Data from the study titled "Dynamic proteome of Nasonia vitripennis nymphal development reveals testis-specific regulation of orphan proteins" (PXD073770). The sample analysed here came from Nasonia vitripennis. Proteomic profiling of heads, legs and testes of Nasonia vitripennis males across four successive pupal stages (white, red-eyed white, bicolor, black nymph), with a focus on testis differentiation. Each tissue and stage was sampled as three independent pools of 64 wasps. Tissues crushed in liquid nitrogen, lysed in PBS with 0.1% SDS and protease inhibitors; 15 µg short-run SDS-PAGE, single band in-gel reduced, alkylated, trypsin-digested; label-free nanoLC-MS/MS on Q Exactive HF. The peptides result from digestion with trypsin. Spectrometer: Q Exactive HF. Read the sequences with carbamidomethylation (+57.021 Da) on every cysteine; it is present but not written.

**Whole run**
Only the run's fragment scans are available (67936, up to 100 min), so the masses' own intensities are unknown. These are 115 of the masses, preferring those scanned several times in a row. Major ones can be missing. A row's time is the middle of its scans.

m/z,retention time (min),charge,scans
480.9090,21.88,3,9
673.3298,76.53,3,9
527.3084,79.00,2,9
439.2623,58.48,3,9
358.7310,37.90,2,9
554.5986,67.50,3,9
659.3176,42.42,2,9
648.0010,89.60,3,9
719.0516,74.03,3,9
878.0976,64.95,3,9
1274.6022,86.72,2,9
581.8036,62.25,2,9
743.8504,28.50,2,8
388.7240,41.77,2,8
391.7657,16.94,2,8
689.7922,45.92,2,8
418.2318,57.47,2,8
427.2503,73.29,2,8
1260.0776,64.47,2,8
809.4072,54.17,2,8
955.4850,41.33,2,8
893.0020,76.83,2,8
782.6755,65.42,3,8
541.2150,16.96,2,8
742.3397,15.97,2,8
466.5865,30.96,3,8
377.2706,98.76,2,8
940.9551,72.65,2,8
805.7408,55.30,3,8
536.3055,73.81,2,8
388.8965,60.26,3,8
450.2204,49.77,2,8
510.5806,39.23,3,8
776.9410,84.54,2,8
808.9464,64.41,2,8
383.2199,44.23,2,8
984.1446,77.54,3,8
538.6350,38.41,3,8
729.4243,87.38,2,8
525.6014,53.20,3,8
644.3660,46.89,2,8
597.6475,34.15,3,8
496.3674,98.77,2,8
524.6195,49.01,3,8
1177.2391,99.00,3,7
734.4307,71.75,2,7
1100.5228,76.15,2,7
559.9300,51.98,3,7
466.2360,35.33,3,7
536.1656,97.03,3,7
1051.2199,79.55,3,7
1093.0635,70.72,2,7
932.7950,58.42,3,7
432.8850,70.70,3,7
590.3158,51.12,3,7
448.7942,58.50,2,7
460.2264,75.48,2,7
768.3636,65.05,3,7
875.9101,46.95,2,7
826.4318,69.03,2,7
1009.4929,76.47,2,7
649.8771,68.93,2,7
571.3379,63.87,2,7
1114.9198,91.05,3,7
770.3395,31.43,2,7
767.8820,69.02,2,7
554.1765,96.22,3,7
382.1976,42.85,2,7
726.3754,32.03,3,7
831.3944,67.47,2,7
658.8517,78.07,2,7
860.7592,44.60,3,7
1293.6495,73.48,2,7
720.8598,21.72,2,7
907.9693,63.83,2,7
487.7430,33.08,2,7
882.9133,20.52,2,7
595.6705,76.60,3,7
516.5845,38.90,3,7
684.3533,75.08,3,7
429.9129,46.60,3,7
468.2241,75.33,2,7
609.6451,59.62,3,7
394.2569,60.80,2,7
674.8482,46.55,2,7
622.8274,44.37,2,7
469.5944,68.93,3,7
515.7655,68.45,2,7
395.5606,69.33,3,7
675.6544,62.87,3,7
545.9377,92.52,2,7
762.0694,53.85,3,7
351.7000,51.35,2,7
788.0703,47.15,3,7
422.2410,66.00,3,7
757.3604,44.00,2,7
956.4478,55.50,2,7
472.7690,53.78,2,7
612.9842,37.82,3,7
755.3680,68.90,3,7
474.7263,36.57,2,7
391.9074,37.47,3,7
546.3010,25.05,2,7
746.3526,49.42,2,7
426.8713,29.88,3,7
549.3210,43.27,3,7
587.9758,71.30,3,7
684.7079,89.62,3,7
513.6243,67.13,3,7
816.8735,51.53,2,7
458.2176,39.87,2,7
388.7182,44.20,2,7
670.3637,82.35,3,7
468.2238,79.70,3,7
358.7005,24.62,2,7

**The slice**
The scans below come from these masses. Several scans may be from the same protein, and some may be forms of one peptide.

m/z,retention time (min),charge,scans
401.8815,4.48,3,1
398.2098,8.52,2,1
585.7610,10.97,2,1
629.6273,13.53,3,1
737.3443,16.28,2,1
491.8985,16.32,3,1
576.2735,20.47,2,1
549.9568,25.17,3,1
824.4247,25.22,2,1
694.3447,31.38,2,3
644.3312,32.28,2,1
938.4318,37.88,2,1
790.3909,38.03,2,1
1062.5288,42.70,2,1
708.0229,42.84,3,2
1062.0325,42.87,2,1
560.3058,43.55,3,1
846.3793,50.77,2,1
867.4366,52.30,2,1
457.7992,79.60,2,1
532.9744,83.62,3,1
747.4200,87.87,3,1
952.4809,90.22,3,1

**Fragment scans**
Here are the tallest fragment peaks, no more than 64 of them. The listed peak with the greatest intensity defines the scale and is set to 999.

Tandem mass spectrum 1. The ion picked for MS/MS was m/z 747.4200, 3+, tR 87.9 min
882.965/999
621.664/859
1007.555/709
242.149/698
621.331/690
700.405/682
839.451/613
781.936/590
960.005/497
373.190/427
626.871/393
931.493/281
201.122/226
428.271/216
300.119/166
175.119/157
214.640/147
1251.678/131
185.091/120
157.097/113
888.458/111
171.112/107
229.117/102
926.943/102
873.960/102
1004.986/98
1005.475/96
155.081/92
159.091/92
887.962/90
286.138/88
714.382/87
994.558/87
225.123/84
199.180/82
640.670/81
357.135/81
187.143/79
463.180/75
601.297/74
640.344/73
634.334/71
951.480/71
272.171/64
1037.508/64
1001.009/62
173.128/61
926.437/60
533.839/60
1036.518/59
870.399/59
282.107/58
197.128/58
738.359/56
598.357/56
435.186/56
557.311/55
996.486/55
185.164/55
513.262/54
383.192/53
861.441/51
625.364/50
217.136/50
Explained peaks: none
Putative peptide: no reliable match

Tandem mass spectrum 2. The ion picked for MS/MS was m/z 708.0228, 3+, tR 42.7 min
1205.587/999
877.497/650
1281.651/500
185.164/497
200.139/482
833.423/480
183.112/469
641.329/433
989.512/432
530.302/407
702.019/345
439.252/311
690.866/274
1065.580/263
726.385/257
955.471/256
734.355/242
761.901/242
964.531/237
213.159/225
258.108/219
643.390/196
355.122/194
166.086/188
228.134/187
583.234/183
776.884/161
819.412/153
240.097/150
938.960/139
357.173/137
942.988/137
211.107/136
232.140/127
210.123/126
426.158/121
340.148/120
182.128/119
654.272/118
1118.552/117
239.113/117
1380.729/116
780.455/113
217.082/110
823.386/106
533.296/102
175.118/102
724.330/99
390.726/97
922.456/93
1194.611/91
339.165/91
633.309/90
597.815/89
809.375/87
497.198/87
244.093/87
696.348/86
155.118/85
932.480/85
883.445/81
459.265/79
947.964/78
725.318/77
Explained peaks:
| m/z | ion |
|---|---|
| 877.497 | y8+ |
| 1281.651 | y12+ |
| 200.139 | a2+ |
| 641.329 | y12++ |
| 530.302 | y5+ |
| 702.019 | p-H2O+++ |
| 439.252 | y8++ |
| 690.866 | y13++ |
| 1065.580 | y10+ |
| 726.385 | y14++ |
| 761.901 | y15++ |
| 964.531 | y9+ |
| 258.108 | int. EQ |
| 643.390 | y6+ |
| 228.134 | b2+ |
| 583.234 | b5-NH3+ |
| 819.412 | y16++ |
| 240.097 | int. EQ-H2O |
| 938.960 | y18-H2O++ |
| 357.173 | b3+ |
| 211.107 | b2-NH3+ |
| 232.140 | y2+ |
| 210.123 | b2-H2O+ |
| 340.148 | b3-NH3+ |
| 654.272 | b6-NH3+ |
| 1380.729 | y13+ |
| 780.455 | y7+ |
| 217.082 | int. SE |
| 823.386 | b8-H2O+ |
| 533.296 | y10++ |
| 175.118 | y1+ |
| 724.330 | b7-H2O+ |
| 390.726 | y7++ |
| 1194.611 | y11+ |
| 339.165 | b3-H2O+ |
| 597.815 | y11++ |
| 244.093 | int. QD |
| 883.445 | y17++ |
| 459.265 | y4+ |
| 947.964 | y18++ |
| 725.318 | b7-NH3+ |
Putative peptide: QVEQDAAVSETSPHIANIGR (high, 99%)
Protein: F-actin-capping protein subunit beta (A0A7M7G8J2)

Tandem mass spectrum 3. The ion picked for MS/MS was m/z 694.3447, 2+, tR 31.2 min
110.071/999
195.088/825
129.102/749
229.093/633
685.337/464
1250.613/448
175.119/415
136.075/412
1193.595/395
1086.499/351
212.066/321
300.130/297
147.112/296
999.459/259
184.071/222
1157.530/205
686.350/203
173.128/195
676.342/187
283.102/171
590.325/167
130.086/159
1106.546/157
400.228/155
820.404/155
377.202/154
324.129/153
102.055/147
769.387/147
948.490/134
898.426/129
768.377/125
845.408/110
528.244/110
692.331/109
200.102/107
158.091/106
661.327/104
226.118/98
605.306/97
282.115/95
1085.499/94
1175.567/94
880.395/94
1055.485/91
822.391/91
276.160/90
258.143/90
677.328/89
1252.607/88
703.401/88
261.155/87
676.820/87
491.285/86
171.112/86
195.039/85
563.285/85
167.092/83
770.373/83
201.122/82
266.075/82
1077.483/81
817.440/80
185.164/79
Explained peaks:
| m/z | ion |
|---|---|
| 110.071 | Imm-H |
| 195.088 | b2+ |
| 685.337 | p-H2O++ |
| 1250.613 | y13+ |
| 175.119 | y1+ |
| 1193.595 | y12+ |
| 590.325 | y6+ |
| 1106.546 | y11+ |
| 400.228 | y8-H2O++ |
| 948.490 | y9+ |
| 158.091 | y1-NH3+ |
| 282.115 | b3+ |
| 1175.567 | y12-H2O+ |
| 258.143 | int. GSL |
| 703.401 | y7+ |
| 167.092 | a2+ |
| 817.440 | y8+ |
Putative peptide: HGSGTMNLGGSLTR (fairly high, 90%)
Protein: F-actin-capping protein subunit beta (A0A7M7G8J2)
Apparently also in the isolation window: NNASTEYDLTEK, charge 2, m/z 692.82; its peaks: y1+ 147.112, b2+ 229.093, b3+ 300.130, y3+ 377.202, y6+ 768.377, y9+ 1085.499

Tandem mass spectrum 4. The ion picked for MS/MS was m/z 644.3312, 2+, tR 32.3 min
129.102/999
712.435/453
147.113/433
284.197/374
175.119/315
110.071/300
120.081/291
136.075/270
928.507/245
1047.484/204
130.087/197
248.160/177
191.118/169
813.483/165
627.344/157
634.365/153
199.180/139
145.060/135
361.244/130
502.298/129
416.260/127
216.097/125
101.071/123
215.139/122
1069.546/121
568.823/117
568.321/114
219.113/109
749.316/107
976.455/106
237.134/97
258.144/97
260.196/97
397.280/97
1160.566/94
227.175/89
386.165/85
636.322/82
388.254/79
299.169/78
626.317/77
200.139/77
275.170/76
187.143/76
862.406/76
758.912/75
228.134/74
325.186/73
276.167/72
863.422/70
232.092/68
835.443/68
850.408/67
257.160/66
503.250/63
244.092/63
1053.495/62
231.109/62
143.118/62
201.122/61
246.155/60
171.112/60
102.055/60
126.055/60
Explained peaks:
| m/z | ion |
|---|---|
| 129.102 | y1-H2O+ |
| 712.435 | y6+ |
| 147.113 | y1+ |
| 928.507 | y8+ |
| 130.087 | y1-NH3+ |
| 813.483 | y7+ |
| 145.060 | b2+ |
| 502.298 | y4+ |
| 101.071 | Imm-Q |
| 258.144 | y2-NH3+ |
| 388.254 | y3+ |
| 275.170 | y2+ |
| 325.186 | int. PIN |
| 232.092 | b3+ |
| 257.160 | y2-H2O+ |
Putative peptide: SGSQDTPINLQK (high, 99%)
Protein: Peptidase S1 domain-containing protein (100122983, A0A7M6UMD5)

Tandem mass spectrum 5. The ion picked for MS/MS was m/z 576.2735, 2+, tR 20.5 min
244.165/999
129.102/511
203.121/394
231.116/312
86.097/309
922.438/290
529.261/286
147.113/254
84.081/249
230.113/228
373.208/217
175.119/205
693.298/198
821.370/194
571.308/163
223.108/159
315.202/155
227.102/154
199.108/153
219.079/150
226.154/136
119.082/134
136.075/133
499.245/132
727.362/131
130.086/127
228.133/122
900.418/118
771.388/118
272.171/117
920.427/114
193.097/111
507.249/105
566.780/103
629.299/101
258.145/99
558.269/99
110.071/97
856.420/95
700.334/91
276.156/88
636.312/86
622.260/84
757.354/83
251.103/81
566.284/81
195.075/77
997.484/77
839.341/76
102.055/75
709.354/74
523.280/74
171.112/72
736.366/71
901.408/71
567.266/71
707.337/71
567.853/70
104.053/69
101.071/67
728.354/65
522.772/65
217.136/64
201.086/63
Explained peaks:
| m/z | ion |
|---|---|
| 922.438 | y8+ |
| 230.113 | b2+ |
| 175.119 | y1+ |
| 636.312 | y5+ |
| 102.055 | Imm-E |
| 567.266 | p-H2O++ |
| 101.071 | Imm-Q |
Putative peptide: TQTNAEAFNR (medium, 80%); alternatively MVVQADGQM[Oxidation]R selected as M+1 (very low, 15%)
More than one sequence is compatible with the scan.
Protein: Ubiquitin conjugation factor E4 B (100118546, A0A7M7H8F2), if the peptide is right
Apparently also in the isolation window: KEEAAPTPEAEPTPEK, charge 3, m/z 575.29; its peaks: y1+ 147.113, b2+ 258.145, y2+ 276.156, y3+ 373.208, b5+ 529.261, y5+ 571.308, b7+ 727.362, y7+ 771.388, y9+ 997.484

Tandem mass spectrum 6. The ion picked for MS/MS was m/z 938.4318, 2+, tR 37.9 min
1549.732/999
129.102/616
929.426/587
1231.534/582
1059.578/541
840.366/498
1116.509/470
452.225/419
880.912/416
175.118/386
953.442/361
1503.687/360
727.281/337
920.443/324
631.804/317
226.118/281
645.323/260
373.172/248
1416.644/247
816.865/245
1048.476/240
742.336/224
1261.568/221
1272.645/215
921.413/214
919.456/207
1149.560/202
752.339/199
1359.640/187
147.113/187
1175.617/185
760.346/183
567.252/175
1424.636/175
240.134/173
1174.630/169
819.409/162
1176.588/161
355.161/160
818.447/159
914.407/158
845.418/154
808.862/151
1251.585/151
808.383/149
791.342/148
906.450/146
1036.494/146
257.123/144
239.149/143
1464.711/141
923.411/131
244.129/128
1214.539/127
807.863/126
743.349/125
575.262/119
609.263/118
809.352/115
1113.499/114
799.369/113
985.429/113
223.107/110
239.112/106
Explained peaks:
| m/z | ion |
|---|---|
| 929.426 | p-H2O++ |
| 1231.534 | y9+ |
| 840.366 | y6+ |
| 1116.509 | y8+ |
| 452.225 | y3+ |
| 880.912 | y14++ |
| 175.118 | y1+ |
| 953.442 | y7+ |
| 1503.687 | y12+ |
| 727.281 | y5+ |
| 226.118 | b2-H2O+ |
| 645.323 | b6+ |
| 373.172 | b3+ |
| 1416.644 | y11+ |
| 816.865 | y13++ |
| 742.336 | b7-H2O+ |
| 1149.560 | b10+ |
| 752.339 | y12++ |
| 1359.640 | y10+ |
| 760.346 | b7+ |
| 567.252 | y4+ |
| 1424.636 | b12+ |
| 355.161 | b3-H2O+ |
| 1036.494 | b9+ |
| 923.411 | b8+ |
| 244.129 | b2+ |
| 807.863 | y13-H2O++ |
| 743.349 | y12-H2O++ |
Putative peptide: DKESGKDYLLCDYNR (high, 99%)
Protein: F-actin-capping protein subunit beta (A0A7M7G8J2)

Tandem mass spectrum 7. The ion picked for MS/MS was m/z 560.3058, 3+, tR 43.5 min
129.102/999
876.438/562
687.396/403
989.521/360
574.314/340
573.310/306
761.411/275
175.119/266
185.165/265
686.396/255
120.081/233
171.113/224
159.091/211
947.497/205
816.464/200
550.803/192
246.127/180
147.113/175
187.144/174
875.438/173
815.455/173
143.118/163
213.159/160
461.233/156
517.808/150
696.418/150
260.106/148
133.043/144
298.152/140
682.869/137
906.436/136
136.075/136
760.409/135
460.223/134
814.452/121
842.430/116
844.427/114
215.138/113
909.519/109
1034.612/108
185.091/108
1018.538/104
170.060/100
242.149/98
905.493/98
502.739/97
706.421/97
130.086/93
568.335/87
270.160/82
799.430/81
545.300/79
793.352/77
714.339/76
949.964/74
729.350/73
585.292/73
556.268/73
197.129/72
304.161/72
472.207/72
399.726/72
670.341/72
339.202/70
Explained peaks:
| m/z | ion |
|---|---|
| 175.119 | y1+ |
| 159.091 | Imm-W |
| 517.808 | y9++ |
| 696.418 | y6+ |
| 298.152 | b2-NH3+ |
| 682.869 | y12++ |
| 1034.612 | y9+ |
| 568.335 | y10++ |
Putative peptide: WKNDTPLQHASLLR (fairly high, 90%)
Protein: THO complex subunit 2 (A0A7M7GBJ8)

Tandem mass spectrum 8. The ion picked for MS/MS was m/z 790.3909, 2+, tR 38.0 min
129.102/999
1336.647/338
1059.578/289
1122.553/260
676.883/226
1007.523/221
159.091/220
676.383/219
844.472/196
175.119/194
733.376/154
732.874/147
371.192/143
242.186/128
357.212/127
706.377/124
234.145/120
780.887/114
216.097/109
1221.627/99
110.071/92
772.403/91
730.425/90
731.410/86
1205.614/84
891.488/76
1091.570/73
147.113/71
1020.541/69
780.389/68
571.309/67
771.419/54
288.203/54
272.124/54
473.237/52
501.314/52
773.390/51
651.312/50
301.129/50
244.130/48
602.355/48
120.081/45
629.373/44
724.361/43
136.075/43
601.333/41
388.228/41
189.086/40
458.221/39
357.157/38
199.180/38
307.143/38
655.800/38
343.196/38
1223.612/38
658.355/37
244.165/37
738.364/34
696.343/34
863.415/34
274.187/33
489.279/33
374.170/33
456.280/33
Explained peaks:
| m/z | ion |
|---|---|
| 159.091 | Imm-W |
| 706.377 | y6+ |
| 234.145 | y2+ |
| 1205.614 | y11+ |
| 891.488 | y8+ |
| 1091.570 | y10+ |
| 1020.541 | y9+ |
| 120.081 | Imm-F |
| 189.086 | b2+ |
| 357.157 | b3-H2O+ |
| 738.364 | y13-NH3++ |
| 696.343 | y12++ |
Putative peptide: STWNAEGKPEFVKS (fairly high, 90%)
Protein: mRNA cap guanine-N(7) methyltransferase (100118581, A0A7M7G3C9)
Apparently also in the isolation window: IKDVDYNTQLNVR, charge 2, m/z 789.42; its peaks: y1+ 175.119, b2+ 242.186, y2+ 274.187, b3+ 357.212, y3+ 388.228, b4+ 456.280, y4+ 501.314, b5+ 571.309, y5+ 629.373, y8+ 1007.523, y9+ 1122.553, y10+ 1221.627, y11+ 1336.647

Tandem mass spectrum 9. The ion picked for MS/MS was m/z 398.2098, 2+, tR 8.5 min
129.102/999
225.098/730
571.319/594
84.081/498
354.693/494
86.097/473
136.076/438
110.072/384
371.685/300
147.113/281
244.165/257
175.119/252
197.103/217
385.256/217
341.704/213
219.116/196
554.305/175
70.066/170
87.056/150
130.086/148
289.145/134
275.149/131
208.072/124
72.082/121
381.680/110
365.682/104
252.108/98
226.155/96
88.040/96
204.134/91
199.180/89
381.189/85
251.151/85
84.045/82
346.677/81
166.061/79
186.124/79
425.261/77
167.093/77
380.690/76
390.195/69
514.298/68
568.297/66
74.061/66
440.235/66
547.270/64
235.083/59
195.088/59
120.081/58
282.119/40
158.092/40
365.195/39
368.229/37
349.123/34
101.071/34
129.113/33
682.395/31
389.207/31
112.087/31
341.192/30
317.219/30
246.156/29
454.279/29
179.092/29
Explained peaks:
| m/z | ion |
|---|---|
| 225.098 | b2+ |
| 571.319 | y5+ |
| 354.693 | y6++ |
| 86.097 | Imm-L/I |
| 110.072 | Imm-H |
| 175.119 | y1+ |
| 197.103 | a2+ |
| 385.256 | y3+ |
| 70.066 | Imm-P |
| 84.045 | Imm-E-H2O |
| 514.298 | y4+ |
| 282.119 | b3+ |
| 158.092 | y1-NH3+ |
| 368.229 | y3-NH3+ |
| 129.113 | Imm-R |
| 389.207 | p-H2O++ |
| 112.087 | Imm-R-NH3 |
Putative peptide: SHGEPLR (high, 99%)
Protein: mRNA cap guanine-N(7) methyltransferase (100118581, A0A7M7G3C9)

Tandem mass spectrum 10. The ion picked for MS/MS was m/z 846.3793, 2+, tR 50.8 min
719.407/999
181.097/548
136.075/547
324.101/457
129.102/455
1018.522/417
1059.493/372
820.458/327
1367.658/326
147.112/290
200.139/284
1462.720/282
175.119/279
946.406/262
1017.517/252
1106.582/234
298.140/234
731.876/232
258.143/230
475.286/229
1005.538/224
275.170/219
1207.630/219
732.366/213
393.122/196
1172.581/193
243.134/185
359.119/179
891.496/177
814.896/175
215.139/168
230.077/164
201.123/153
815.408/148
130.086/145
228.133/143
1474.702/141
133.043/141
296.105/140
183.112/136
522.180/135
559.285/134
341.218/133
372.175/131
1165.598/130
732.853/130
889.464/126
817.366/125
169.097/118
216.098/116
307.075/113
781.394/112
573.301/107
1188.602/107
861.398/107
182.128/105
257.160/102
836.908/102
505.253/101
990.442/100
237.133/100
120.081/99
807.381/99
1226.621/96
Explained peaks:
| m/z | ion |
|---|---|
| 719.407 | y6+ |
| 136.075 | Imm-Y |
| 324.101 | b2+ |
| 129.102 | y1-H2O+ |
| 820.458 | y7+ |
| 1367.658 | y12+ |
| 147.112 | y1+ |
| 1106.582 | y10+ |
| 258.143 | y2-NH3+ |
| 475.286 | y4+ |
| 1005.538 | y9+ |
| 275.170 | y2+ |
| 1207.630 | y11+ |
| 891.496 | y8+ |
| 130.086 | y1-NH3+ |
| 133.043 | Imm-C(cam) |
| 296.105 | a2+ |
| 573.301 | int. PFSLQ |
| 257.160 | y2-H2O+ |
| 120.081 | Imm-F |
Putative peptide: YCCTTNATPFSLQK selected as M+1 (high, 99%)
Protein: THO complex subunit 2 (A0A7M7GBJ8)

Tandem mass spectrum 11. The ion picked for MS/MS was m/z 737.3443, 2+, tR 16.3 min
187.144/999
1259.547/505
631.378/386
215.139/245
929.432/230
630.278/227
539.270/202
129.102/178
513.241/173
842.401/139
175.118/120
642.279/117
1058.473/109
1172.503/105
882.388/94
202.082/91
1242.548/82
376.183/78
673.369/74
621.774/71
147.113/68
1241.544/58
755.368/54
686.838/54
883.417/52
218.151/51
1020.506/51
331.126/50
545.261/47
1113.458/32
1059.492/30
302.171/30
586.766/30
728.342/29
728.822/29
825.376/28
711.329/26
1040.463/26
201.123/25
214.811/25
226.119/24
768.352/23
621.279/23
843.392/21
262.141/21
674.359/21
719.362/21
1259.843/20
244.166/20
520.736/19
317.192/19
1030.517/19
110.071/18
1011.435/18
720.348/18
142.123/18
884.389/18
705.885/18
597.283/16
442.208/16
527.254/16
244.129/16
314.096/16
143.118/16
Explained peaks:
| m/z | ion |
|---|---|
| 187.144 | a2+ |
| 1259.547 | y11+ |
| 215.139 | b2+ |
| 929.432 | y8+ |
| 630.278 | y11++ |
| 129.102 | y1-H2O+ |
| 513.241 | y4+ |
| 842.401 | y7+ |
| 642.279 | y5+ |
| 1058.473 | y9+ |
| 202.082 | int. SN |
| 1242.548 | y11-H2O+ 13C |
| 376.183 | y3+ |
| 147.113 | y1+ |
| 1241.544 | y11-H2O+ |
| 755.368 | y6+ |
| 331.126 | int. SNE |
| 545.261 | b5+ |
| 302.171 | b3+ |
| 586.766 | y10++ |
| 728.342 | p-H2O++ |
| 825.376 | y7-NH3+ |
| 1040.463 | y9-H2O+ |
| 201.123 | int. IS |
| 621.279 | y11-H2O++ |
| 262.141 | y2+ |
| 520.736 | y9-H2O++ |
| 110.071 | Imm-H |
| 244.129 | y2-H2O+ |
Putative peptide: TISNESSLEHNDK (high, 99%)
Protein: Sorting nexin (100119290, A0A7M7H7L1)

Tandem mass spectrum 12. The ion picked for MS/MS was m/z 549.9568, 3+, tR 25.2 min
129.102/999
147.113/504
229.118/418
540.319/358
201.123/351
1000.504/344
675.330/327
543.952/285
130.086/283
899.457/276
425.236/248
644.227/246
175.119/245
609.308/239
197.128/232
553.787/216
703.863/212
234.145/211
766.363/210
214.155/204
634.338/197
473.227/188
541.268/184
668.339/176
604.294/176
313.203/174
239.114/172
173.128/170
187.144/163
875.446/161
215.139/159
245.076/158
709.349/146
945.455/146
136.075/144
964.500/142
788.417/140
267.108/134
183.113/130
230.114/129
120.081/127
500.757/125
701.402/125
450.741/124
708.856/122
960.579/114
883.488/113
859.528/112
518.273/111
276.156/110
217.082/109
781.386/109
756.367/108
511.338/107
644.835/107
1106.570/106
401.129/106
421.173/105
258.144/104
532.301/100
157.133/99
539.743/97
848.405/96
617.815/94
Explained peaks:
| m/z | ion |
|---|---|
| 129.102 | y1-H2O+ |
| 147.113 | y1+ |
| 543.952 | p-H2O+++ |
| 130.086 | y1-NH3+ |
| 425.236 | y8++ |
| 609.308 | y12-NH3++ |
| 553.787 | y11++ |
| 703.863 | y14++ |
| 234.145 | y2+ |
| 214.155 | a2+ |
| 634.338 | y6+ |
| 668.339 | y13++ |
| 964.500 | y9+ |
| 518.273 | y10++ |
| 781.386 | b8-H2O+ |
| 1106.570 | y11+ |
| 617.815 | y12++ |
Putative peptide: QLATQAADSKDLTASK (high, 99%)
Protein: THO complex subunit 2 (A0A7M7GBJ8)

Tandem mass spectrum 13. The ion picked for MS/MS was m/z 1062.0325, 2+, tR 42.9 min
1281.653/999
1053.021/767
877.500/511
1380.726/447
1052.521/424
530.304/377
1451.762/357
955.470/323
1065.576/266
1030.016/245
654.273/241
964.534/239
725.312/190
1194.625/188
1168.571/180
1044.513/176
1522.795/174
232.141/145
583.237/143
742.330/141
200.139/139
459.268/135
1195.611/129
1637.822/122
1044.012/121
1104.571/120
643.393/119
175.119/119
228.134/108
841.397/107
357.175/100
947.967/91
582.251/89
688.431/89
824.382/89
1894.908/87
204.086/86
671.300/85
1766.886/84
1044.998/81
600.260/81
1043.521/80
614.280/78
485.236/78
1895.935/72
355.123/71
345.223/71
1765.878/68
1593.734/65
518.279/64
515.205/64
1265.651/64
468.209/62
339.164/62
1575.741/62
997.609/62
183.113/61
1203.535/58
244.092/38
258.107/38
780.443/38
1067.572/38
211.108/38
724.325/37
Explained peaks:
| m/z | ion |
|---|---|
| 1281.653 | y12+ |
| 1053.021 | p-NH3++ |
| 877.500 | y8+ |
| 1380.726 | y13+ |
| 1052.521 | p-H2O++ |
| 530.304 | y5+ |
| 1451.762 | y14+ |
| 1065.576 | y10+ |
| 654.273 | b6-NH3+ |
| 964.534 | y9+ |
| 725.312 | b7-NH3+ |
| 1194.625 | y11+ |
| 1522.795 | y15+ |
| 232.141 | y2+ |
| 583.237 | b5-NH3+ |
| 742.330 | b7+ |
| 200.139 | a2+ |
| 459.268 | y4+ |
| 1637.822 | y16+ |
| 643.393 | y6+ |
| 175.119 | y1+ |
| 228.134 | b2+ |
| 841.397 | b8+ |
| 357.175 | b3+ |
| 947.967 | y18++ |
| 582.251 | b5-H2O+ |
| 824.382 | b8-NH3+ |
| 1894.908 | y18+ |
| 671.300 | b6+ |
| 1766.886 | y17+ 13C |
| 600.260 | b5+ |
| 485.236 | b4+ |
| 345.223 | y3+ |
| 1765.878 | y17+ |
| 468.209 | b4-NH3+ |
| 339.164 | b3-H2O+ |
| 1575.741 | b15-NH3+ |
| 244.092 | int. QD |
| 258.107 | int. EQ |
| 780.443 | y7+ |
| 211.108 | b2-NH3+ |
| 724.325 | b7-H2O+ |
Putative peptide: QVEQDAAVSETSPHIANIGR selected as M+1 (high, 99%)
Protein: F-actin-capping protein subunit beta (A0A7M7G8J2)

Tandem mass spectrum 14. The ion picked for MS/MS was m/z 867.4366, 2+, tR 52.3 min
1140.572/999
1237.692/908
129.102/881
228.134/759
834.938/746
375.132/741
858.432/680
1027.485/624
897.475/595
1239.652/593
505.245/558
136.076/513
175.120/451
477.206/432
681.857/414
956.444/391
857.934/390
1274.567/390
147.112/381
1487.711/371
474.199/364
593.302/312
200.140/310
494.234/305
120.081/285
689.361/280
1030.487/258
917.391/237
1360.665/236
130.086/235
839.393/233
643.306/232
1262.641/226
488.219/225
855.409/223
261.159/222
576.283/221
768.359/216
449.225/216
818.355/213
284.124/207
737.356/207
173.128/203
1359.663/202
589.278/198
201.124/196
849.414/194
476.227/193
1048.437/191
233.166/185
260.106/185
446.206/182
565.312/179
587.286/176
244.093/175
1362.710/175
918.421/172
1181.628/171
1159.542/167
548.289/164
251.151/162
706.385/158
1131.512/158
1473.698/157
Explained peaks:
| m/z | ion |
|---|---|
| 1140.572 | y10+ |
| 129.102 | y1-H2O+ |
| 858.432 | p-NH3++ |
| 1027.485 | y9+ |
| 1239.652 | y11+ |
| 505.245 | y9-H2O++ |
| 136.076 | Imm-Y |
| 477.206 | b4-NH3+ |
| 956.444 | y8+ |
| 857.934 | p-H2O++ |
| 147.112 | y1+ |
| 593.302 | b5+ |
| 494.234 | b4+ |
| 689.361 | b6-NH3+ |
| 1360.665 | y12-NH3+ 13C |
| 130.086 | y1-NH3+ |
| 855.409 | y7+ |
| 576.283 | b5-NH3+ |
| 768.359 | y6+ |
| 737.356 | b13++ |
| 1359.663 | y12-NH3+ |
| 476.227 | b4-H2O+ |
| 565.312 | a5+ |
| 244.093 | b2+ |
| 706.385 | b6+ |
| 1473.698 | b13+ |
Putative peptide: QDLHVLATSYCGQLK selected as M+1 (high, 99%)
Protein: THO complex subunit 2 (A0A7M7GBJ8)

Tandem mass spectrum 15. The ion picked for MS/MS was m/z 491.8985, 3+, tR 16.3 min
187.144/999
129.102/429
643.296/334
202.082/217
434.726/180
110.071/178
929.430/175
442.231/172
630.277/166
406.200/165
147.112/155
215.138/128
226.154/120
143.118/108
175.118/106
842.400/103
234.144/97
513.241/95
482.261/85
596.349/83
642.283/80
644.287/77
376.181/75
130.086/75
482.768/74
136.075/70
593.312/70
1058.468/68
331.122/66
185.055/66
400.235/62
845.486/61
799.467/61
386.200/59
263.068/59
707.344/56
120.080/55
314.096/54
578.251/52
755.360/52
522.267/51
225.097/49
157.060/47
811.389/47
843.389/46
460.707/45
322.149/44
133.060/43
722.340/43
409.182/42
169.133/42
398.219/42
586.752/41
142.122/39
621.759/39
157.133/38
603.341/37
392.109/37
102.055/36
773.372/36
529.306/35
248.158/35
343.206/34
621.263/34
Same neutral mass as scan 11, at another charge and at about the same time. Shared peaks include that scan's y3+, y4+, y5+, y6+, y7+, y8+, y9+ and y11++.
Explained peaks:
| m/z | ion |
|---|---|
| 187.144 | a2+ |
| 129.102 | y1-H2O+ |
| 110.071 | Imm-H |
| 929.430 | y8+ |
| 630.277 | y11++ |
| 147.112 | y1+ |
| 215.138 | b2+ |
| 842.400 | y7+ |
| 513.241 | y4+ |
| 642.283 | y5+ |
| 376.181 | y3+ |
| 130.086 | y1-NH3+ |
| 1058.468 | y9+ |
| 331.122 | int. SNE |
| 578.251 | y10-NH3++ |
| 755.360 | y6+ |
| 621.759 | y11-NH3++ |
| 102.055 | Imm-E |
Putative peptide: TISNESSLEHNDK (high, 99%)
Protein: Sorting nexin (100119290, A0A7M7H7L1)

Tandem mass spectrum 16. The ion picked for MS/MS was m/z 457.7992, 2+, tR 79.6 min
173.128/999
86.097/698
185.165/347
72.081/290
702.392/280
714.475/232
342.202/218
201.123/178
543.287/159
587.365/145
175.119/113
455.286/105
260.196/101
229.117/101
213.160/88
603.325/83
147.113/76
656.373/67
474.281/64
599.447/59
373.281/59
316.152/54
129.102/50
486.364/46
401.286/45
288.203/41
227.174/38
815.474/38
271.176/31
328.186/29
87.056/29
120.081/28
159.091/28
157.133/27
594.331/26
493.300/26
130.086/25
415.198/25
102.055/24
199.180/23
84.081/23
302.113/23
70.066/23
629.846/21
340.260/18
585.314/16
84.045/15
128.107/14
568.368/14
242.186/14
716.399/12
Explained peaks:
| m/z | ion |
|---|---|
| 173.128 | a2+ |
| 86.097 | Imm-L/I |
| 714.475 | y6+ |
| 342.202 | int. LDL |
| 201.123 | b2+ |
| 455.286 | int. LDLL |
| 260.196 | y2+ |
| 229.117 | int. LD |
| 147.113 | y1+ |
| 599.447 | y5+ |
| 373.281 | y3+ |
| 316.152 | b3+ |
| 129.102 | y1-H2O+ |
| 486.364 | y4+ |
| 227.174 | int. LL |
| 130.086 | y1-NH3+ |
| 199.180 | int. LL-CO |
| 84.081 | Imm-K-NH3 |
| 340.260 | int. LLI |
| 242.186 | y2-H2O+ |
Putative peptide: SLDLLILK (high, 99%)
Protein: THO complex subunit 2 (A0A7M7GBJ8)
Apparently also in the isolation window: VLDWILR, charge 2, m/z 457.78; its peaks: y1+ 175.119, b2+ 213.160, y2+ 288.203, b3+ 328.186, y3+ 401.286, y4+ 587.365, y5+ 702.392, y6+ 815.474

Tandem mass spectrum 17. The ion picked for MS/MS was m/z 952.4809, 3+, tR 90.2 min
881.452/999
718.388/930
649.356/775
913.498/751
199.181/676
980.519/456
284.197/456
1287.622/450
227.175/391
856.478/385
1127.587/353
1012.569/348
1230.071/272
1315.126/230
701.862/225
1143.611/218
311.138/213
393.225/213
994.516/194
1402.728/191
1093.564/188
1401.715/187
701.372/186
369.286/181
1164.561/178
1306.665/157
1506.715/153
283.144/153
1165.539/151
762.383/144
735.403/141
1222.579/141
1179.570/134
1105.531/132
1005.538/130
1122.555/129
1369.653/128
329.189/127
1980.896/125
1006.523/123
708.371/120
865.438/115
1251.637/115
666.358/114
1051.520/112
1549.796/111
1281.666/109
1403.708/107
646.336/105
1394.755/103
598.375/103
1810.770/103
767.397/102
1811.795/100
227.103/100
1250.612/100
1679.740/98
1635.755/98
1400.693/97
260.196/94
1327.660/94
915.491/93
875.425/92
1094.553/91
Explained peaks:
| m/z | ion |
|---|---|
| 649.356 | y5+ |
| 199.181 | a2+ |
| 284.197 | b3+ |
| 227.175 | b2+ |
| 1230.071 | y20++ |
| 1315.126 | y22++ |
| 1164.561 | y19++ |
| 1506.715 | y12+ |
| 1222.579 | y10+ |
| 1369.653 | y11+ |
| 865.438 | y7+ |
| 1635.755 | y13+ |
| 260.196 | y2+ |
Putative peptide: LIGIMSTYDLLEHFEEVTDPEYLK (fairly high, 90%)
Protein: Alpha-2-macroglobulin receptor-associated protein (100119341, A0A7M7M730)

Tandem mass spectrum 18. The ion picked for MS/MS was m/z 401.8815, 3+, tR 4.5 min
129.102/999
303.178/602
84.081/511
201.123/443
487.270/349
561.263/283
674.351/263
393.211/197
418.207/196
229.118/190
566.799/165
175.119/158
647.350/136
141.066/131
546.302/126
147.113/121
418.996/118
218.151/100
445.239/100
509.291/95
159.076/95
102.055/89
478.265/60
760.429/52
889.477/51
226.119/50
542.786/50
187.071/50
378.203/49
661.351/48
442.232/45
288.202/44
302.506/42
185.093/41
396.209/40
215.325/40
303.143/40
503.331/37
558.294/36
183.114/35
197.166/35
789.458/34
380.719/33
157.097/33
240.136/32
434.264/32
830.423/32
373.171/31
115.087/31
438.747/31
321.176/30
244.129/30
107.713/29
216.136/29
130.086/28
Explained peaks:
| m/z | ion |
|---|---|
| 303.178 | y2+ |
| 84.081 | Imm-K-NH3 |
| 418.207 | y3+ |
| 566.799 | y9++ |
| 175.119 | y1+ |
| 647.350 | y5+ |
| 546.302 | y4+ |
| 445.239 | y7++ |
| 509.291 | y8++ |
| 159.076 | a2+ |
| 102.055 | Imm-E |
| 760.429 | y6+ |
| 889.477 | y7+ |
| 187.071 | b2+ |
| 378.203 | y9+++ |
| 442.232 | b8-H2O++ |
| 396.209 | p-NH3+++ |
| 558.294 | y9-NH3++ |
| 380.719 | y6++ |
| 373.171 | int. DKE |
Putative peptide: ADKEITKDQR (high, 99%)
Protein: THO complex subunit 2 (A0A7M7GBJ8)

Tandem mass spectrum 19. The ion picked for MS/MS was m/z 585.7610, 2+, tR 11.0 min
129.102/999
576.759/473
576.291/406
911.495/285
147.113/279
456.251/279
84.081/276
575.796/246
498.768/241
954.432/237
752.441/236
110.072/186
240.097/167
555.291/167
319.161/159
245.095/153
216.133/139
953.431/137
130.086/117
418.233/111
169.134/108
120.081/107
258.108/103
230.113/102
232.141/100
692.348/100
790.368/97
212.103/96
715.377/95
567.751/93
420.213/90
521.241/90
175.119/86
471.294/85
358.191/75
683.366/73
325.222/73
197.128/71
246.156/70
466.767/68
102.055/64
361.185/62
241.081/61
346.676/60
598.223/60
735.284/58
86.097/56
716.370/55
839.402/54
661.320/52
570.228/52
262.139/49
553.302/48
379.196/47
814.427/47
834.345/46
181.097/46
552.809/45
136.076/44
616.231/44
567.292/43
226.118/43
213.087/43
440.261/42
Explained peaks:
| m/z | ion |
|---|---|
| 129.102 | y1-H2O+ |
| 576.759 | p-H2O++ |
| 147.113 | y1+ |
| 84.081 | Imm-K-NH3 |
| 954.432 | y8+ |
| 110.072 | Imm-H |
| 555.291 | y5+ |
| 319.161 | y3+ |
| 130.086 | y1-NH3+ |
| 418.233 | y4+ |
| 120.081 | Imm-F |
| 692.348 | y6+ |
| 420.213 | y7++ |
| 521.241 | y9++ |
| 102.055 | a1+ |
| 346.676 | y6++ |
| 598.223 | b5-H2O+ |
| 735.284 | b6-H2O+ |
| 839.402 | y7+ |
| 262.139 | y2+ |
| 834.345 | b7-H2O+ |
| 616.231 | b5+ |
Putative peptide: ESDFHHVGDK (high, 99%)
Protein: THO complex subunit 2 (A0A7M7GBJ8)

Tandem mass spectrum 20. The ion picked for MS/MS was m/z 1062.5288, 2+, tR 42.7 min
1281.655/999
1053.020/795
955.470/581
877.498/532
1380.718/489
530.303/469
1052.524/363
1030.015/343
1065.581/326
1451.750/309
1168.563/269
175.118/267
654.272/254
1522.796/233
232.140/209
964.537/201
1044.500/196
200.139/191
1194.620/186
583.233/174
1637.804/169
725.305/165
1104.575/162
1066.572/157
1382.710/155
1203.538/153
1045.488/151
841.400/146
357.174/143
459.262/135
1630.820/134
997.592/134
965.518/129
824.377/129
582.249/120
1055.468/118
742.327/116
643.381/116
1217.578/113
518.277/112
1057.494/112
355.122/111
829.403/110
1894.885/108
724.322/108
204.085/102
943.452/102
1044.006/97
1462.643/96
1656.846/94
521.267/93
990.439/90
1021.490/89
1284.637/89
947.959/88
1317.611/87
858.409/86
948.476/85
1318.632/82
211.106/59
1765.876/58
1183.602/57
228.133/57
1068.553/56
Explained peaks:
| m/z | ion |
|---|---|
| 1281.655 | y12+ |
| 1053.020 | p-NH3++ |
| 877.498 | y8+ |
| 1380.718 | y13+ |
| 530.303 | y5+ |
| 1052.524 | p-H2O++ |
| 1065.581 | y10+ |
| 1451.750 | y14+ |
| 175.118 | y1+ |
| 654.272 | b6-NH3+ |
| 1522.796 | y15+ |
| 232.140 | y2+ |
| 964.537 | y9+ |
| 200.139 | a2+ |
| 1194.620 | y11+ |
| 583.233 | b5-NH3+ |
| 1637.804 | y16+ |
| 725.305 | b7-NH3+ |
| 841.400 | b8+ |
| 357.174 | b3+ |
| 459.262 | y4+ |
| 824.377 | b8-NH3+ |
| 582.249 | b5-H2O+ |
| 742.327 | b7+ |
| 643.381 | y6+ |
| 1057.494 | b10+ |
| 724.322 | b7-H2O+ |
| 1462.643 | b14-NH3+ |
| 947.959 | y18++ |
| 211.106 | b2-NH3+ |
| 1765.876 | y17+ |
| 228.133 | b2+ |
Putative peptide: QVEQDAAVSETSPHIANIGR selected as M+2 (high, 99%)
Protein: F-actin-capping protein subunit beta (A0A7M7G8J2)

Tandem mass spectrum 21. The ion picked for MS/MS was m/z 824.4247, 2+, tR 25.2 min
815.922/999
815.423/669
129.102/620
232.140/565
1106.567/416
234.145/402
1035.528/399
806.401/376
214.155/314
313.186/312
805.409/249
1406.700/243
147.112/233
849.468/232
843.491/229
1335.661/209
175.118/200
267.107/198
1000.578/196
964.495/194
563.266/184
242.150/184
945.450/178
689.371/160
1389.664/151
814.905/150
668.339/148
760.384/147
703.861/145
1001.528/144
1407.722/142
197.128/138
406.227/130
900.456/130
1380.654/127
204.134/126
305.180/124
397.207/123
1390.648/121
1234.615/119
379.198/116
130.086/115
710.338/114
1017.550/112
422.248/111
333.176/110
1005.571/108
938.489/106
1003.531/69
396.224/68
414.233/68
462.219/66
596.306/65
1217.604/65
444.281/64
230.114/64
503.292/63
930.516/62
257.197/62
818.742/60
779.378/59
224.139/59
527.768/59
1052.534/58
The same neutral mass as scan 12, at another charge and at about the same time. Shared peaks include that scan's y1+, y2+, y9+, y11+, y13++ and y14++.
Explained peaks:
| m/z | ion |
|---|---|
| 815.922 | p-NH3++ |
| 815.423 | p-H2O++ |
| 129.102 | y1-H2O+ |
| 1106.567 | y11+ |
| 234.145 | y2+ |
| 1035.528 | y10+ |
| 214.155 | a2+ |
| 313.186 | b3+ |
| 1406.700 | y14+ |
| 147.112 | y1+ |
| 849.468 | y8+ |
| 1335.661 | y13+ |
| 964.495 | y9+ |
| 242.150 | b2+ |
| 1389.664 | y14-NH3+ |
| 668.339 | y13++ |
| 703.861 | y14++ |
| 406.227 | y4+ |
| 305.180 | y3+ |
| 397.207 | b4-NH3+ |
| 1234.615 | y12+ |
| 130.086 | y1-NH3+ |
| 396.224 | b4-H2O+ |
| 414.233 | b4+ |
| 596.306 | b6-NH3+ |
| 1217.604 | y12-NH3+ |
| 230.114 | int. TQ |
| 224.139 | b2-H2O+ |
Putative peptide: QLATQAADSKDLTASK (fairly high, 90%)
Protein: THO complex subunit 2 (A0A7M7GBJ8)

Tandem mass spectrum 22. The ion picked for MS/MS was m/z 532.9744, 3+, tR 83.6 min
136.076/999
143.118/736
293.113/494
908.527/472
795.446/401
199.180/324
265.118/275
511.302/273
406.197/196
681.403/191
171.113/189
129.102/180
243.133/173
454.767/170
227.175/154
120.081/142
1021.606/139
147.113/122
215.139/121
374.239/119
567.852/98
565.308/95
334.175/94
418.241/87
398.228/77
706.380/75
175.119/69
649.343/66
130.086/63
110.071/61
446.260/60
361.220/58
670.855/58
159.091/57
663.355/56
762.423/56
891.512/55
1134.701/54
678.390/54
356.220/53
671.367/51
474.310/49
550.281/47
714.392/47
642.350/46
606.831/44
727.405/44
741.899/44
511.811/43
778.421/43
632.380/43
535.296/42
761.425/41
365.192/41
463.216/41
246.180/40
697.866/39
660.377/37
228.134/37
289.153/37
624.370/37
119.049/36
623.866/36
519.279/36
Explained peaks:
| m/z | ion |
|---|---|
| 136.076 | Imm-Y |
| 143.118 | a2+ |
| 293.113 | int. YE |
| 908.527 | y9+ |
| 795.446 | y8+ |
| 199.180 | int. LI-CO |
| 265.118 | int. YE-CO |
| 511.302 | y5+ |
| 406.197 | int. LYE |
| 681.403 | y7+ |
| 171.113 | b2+ |
| 129.102 | y1-H2O+ |
| 243.133 | int. EL |
| 454.767 | y9++ |
| 227.175 | int. LI |
| 1021.606 | y10+ |
| 147.113 | y1+ |
| 215.139 | int. EL-CO |
| 374.239 | y4+ |
| 567.852 | y11++ |
| 334.175 | b3+ |
| 398.228 | y8++ |
| 130.086 | y1-NH3+ |
| 110.071 | Imm-H |
| 446.260 | y9-NH3++ |
| 891.512 | y9-NH3+ |
| 1134.701 | y11+ |
| 356.220 | int. ELI |
| 671.367 | b6-H2O+ |
| 778.421 | y8-NH3+ |
| 632.380 | y12++ |
| 365.192 | int. GIHG |
| 463.216 | b4+ |
| 246.180 | y2+ |
| 228.134 | int. LN |
| 624.370 | y12-NH3++ 13C |
| 623.866 | y12-NH3++ |
| 519.279 | int. LYEL |
Putative peptide: GLYELILNGIHGAVK (high, 99%)
Protein: THO complex subunit 2 (A0A7M7GBJ8)

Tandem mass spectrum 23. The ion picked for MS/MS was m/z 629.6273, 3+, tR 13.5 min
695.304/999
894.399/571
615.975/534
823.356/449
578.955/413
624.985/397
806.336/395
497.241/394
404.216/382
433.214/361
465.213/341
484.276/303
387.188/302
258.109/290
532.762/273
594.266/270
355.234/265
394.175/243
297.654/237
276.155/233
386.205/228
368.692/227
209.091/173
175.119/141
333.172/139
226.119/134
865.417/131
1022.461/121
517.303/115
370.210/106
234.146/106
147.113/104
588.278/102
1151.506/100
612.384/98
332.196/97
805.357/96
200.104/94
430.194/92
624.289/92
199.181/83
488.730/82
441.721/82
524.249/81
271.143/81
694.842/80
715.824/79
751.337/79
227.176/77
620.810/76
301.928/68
Explained peaks:
| m/z | ion |
|---|---|
| 695.304 | y6+ |
| 894.399 | y8+ |
| 823.356 | y7+ |
| 806.336 | y7-NH3+ |
| 497.241 | b9++ |
| 433.214 | b8++ |
| 465.213 | y4+ |
| 258.109 | int. EQ |
| 532.762 | b10++ |
| 394.175 | y3+ |
| 297.654 | b5++ |
| 368.692 | b7++ |
| 333.172 | b6++ |
| 226.119 | b2-NH3+ |
| 865.417 | b8+ |
| 1022.461 | y9+ |
| 234.146 | y2+ |
| 147.113 | y1+ |
| 588.278 | b11-NH3++ |
| 1151.506 | y10+ |
| 805.357 | y7-H2O+ |
| 200.104 | int. QA |
| 430.194 | int. AQTE |
| 488.730 | b9-NH3++ |
| 524.249 | b10-NH3++ |
| 715.824 | y13++ |
Putative peptide: NKDVHAAEQAQTEACSK (high, 99%)
Protein: Sorting nexin (100119290, A0A7M7H7L1)

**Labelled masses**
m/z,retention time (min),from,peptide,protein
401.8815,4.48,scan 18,ADKEITKDQR,THO complex subunit 2 (A0A7M7GBJ8)
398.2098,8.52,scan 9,SHGEPLR,mRNA cap guanine-N(7) methyltransferase (A0A7M7G3C9)
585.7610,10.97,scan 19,ESDFHHVGDK,THO complex subunit 2 (A0A7M7GBJ8)
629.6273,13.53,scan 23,NKDVHAAEQAQTEACSK,Sorting nexin (A0A7M7H7L1)
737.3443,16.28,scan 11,TISNESSLEHNDK,Sorting nexin (A0A7M7H7L1)
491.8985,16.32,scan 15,TISNESSLEHNDK,Sorting nexin (A0A7M7H7L1)
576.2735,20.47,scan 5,TQTNAEAFNR (uncertain),"Ubiquitin conjugation factor E4 B (A0A7M7H8F2), if the peptide is right"
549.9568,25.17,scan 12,QLATQAADSKDLTASK,THO complex subunit 2 (A0A7M7GBJ8)
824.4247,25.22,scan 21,QLATQAADSKDLTASK,THO complex subunit 2 (A0A7M7GBJ8)
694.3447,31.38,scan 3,HGSGTMNLGGSLTR,F-actin-capping protein subunit beta (A0A7M7G8J2)
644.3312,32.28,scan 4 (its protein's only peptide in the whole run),SGSQDTPINLQK,Peptidase S1 domain-containing protein (A0A7M6UMD5) (rests on one peptide)
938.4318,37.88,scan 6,DKESGKDYLLCDYNR,F-actin-capping protein subunit beta (A0A7M7G8J2)
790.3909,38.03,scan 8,STWNAEGKPEFVKS,mRNA cap guanine-N(7) methyltransferase (A0A7M7G3C9)
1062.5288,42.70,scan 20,QVEQDAAVSETSPHIANIGR selected as M+2,F-actin-capping protein subunit beta (A0A7M7G8J2)
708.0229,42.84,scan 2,QVEQDAAVSETSPHIANIGR,F-actin-capping protein subunit beta (A0A7M7G8J2)
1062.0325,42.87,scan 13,QVEQDAAVSETSPHIANIGR selected as M+1,F-actin-capping protein subunit beta (A0A7M7G8J2)
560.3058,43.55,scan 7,WKNDTPLQHASLLR,THO complex subunit 2 (A0A7M7GBJ8)
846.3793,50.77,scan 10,YCCTTNATPFSLQK selected as M+1,THO complex subunit 2 (A0A7M7GBJ8)
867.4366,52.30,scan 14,QDLHVLATSYCGQLK selected as M+1,THO complex subunit 2 (A0A7M7GBJ8)
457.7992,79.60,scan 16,SLDLLILK,THO complex subunit 2 (A0A7M7GBJ8)
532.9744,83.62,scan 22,GLYELILNGIHGAVK,THO complex subunit 2 (A0A7M7GBJ8)
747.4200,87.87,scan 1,unknown,-
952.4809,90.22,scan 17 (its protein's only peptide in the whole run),LIGIMSTYDLLEHFEEVTDPEYLK,Alpha-2-macroglobulin receptor-associated protein (A0A7M7M730) (rests on one peptide)

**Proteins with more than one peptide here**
- Scans 2, 3, 6, 13 and 20: 3 peptides of F-actin-capping protein subunit beta (A0A7M7G8J2). These scans cover residues 52-66 and 182-215 of its 273 residues.
- Scans 7, 10, 12, 14, 16, 18, 19, 21 and 22: 8 peptides of THO complex subunit 2 (A0A7M7GBJ8). These scans cover residues 41-55, 237-250, 504-517, 650-657, 888-903, 1142-1156, 1165-1174 and 1208-1217 of its 1439 residues.
- Scans 8 and 9: 2 peptides of mRNA cap guanine-N(7) methyltransferase (100118581, A0A7M7G3C9). These scans cover residues 158-164 and 439-452 of its 452 residues.
- Scans 11, 15 and 23: 2 peptides of Sorting nexin (100119290, A0A7M7H7L1). These scans cover residues 21-33 and 338-354 of its 409 residues.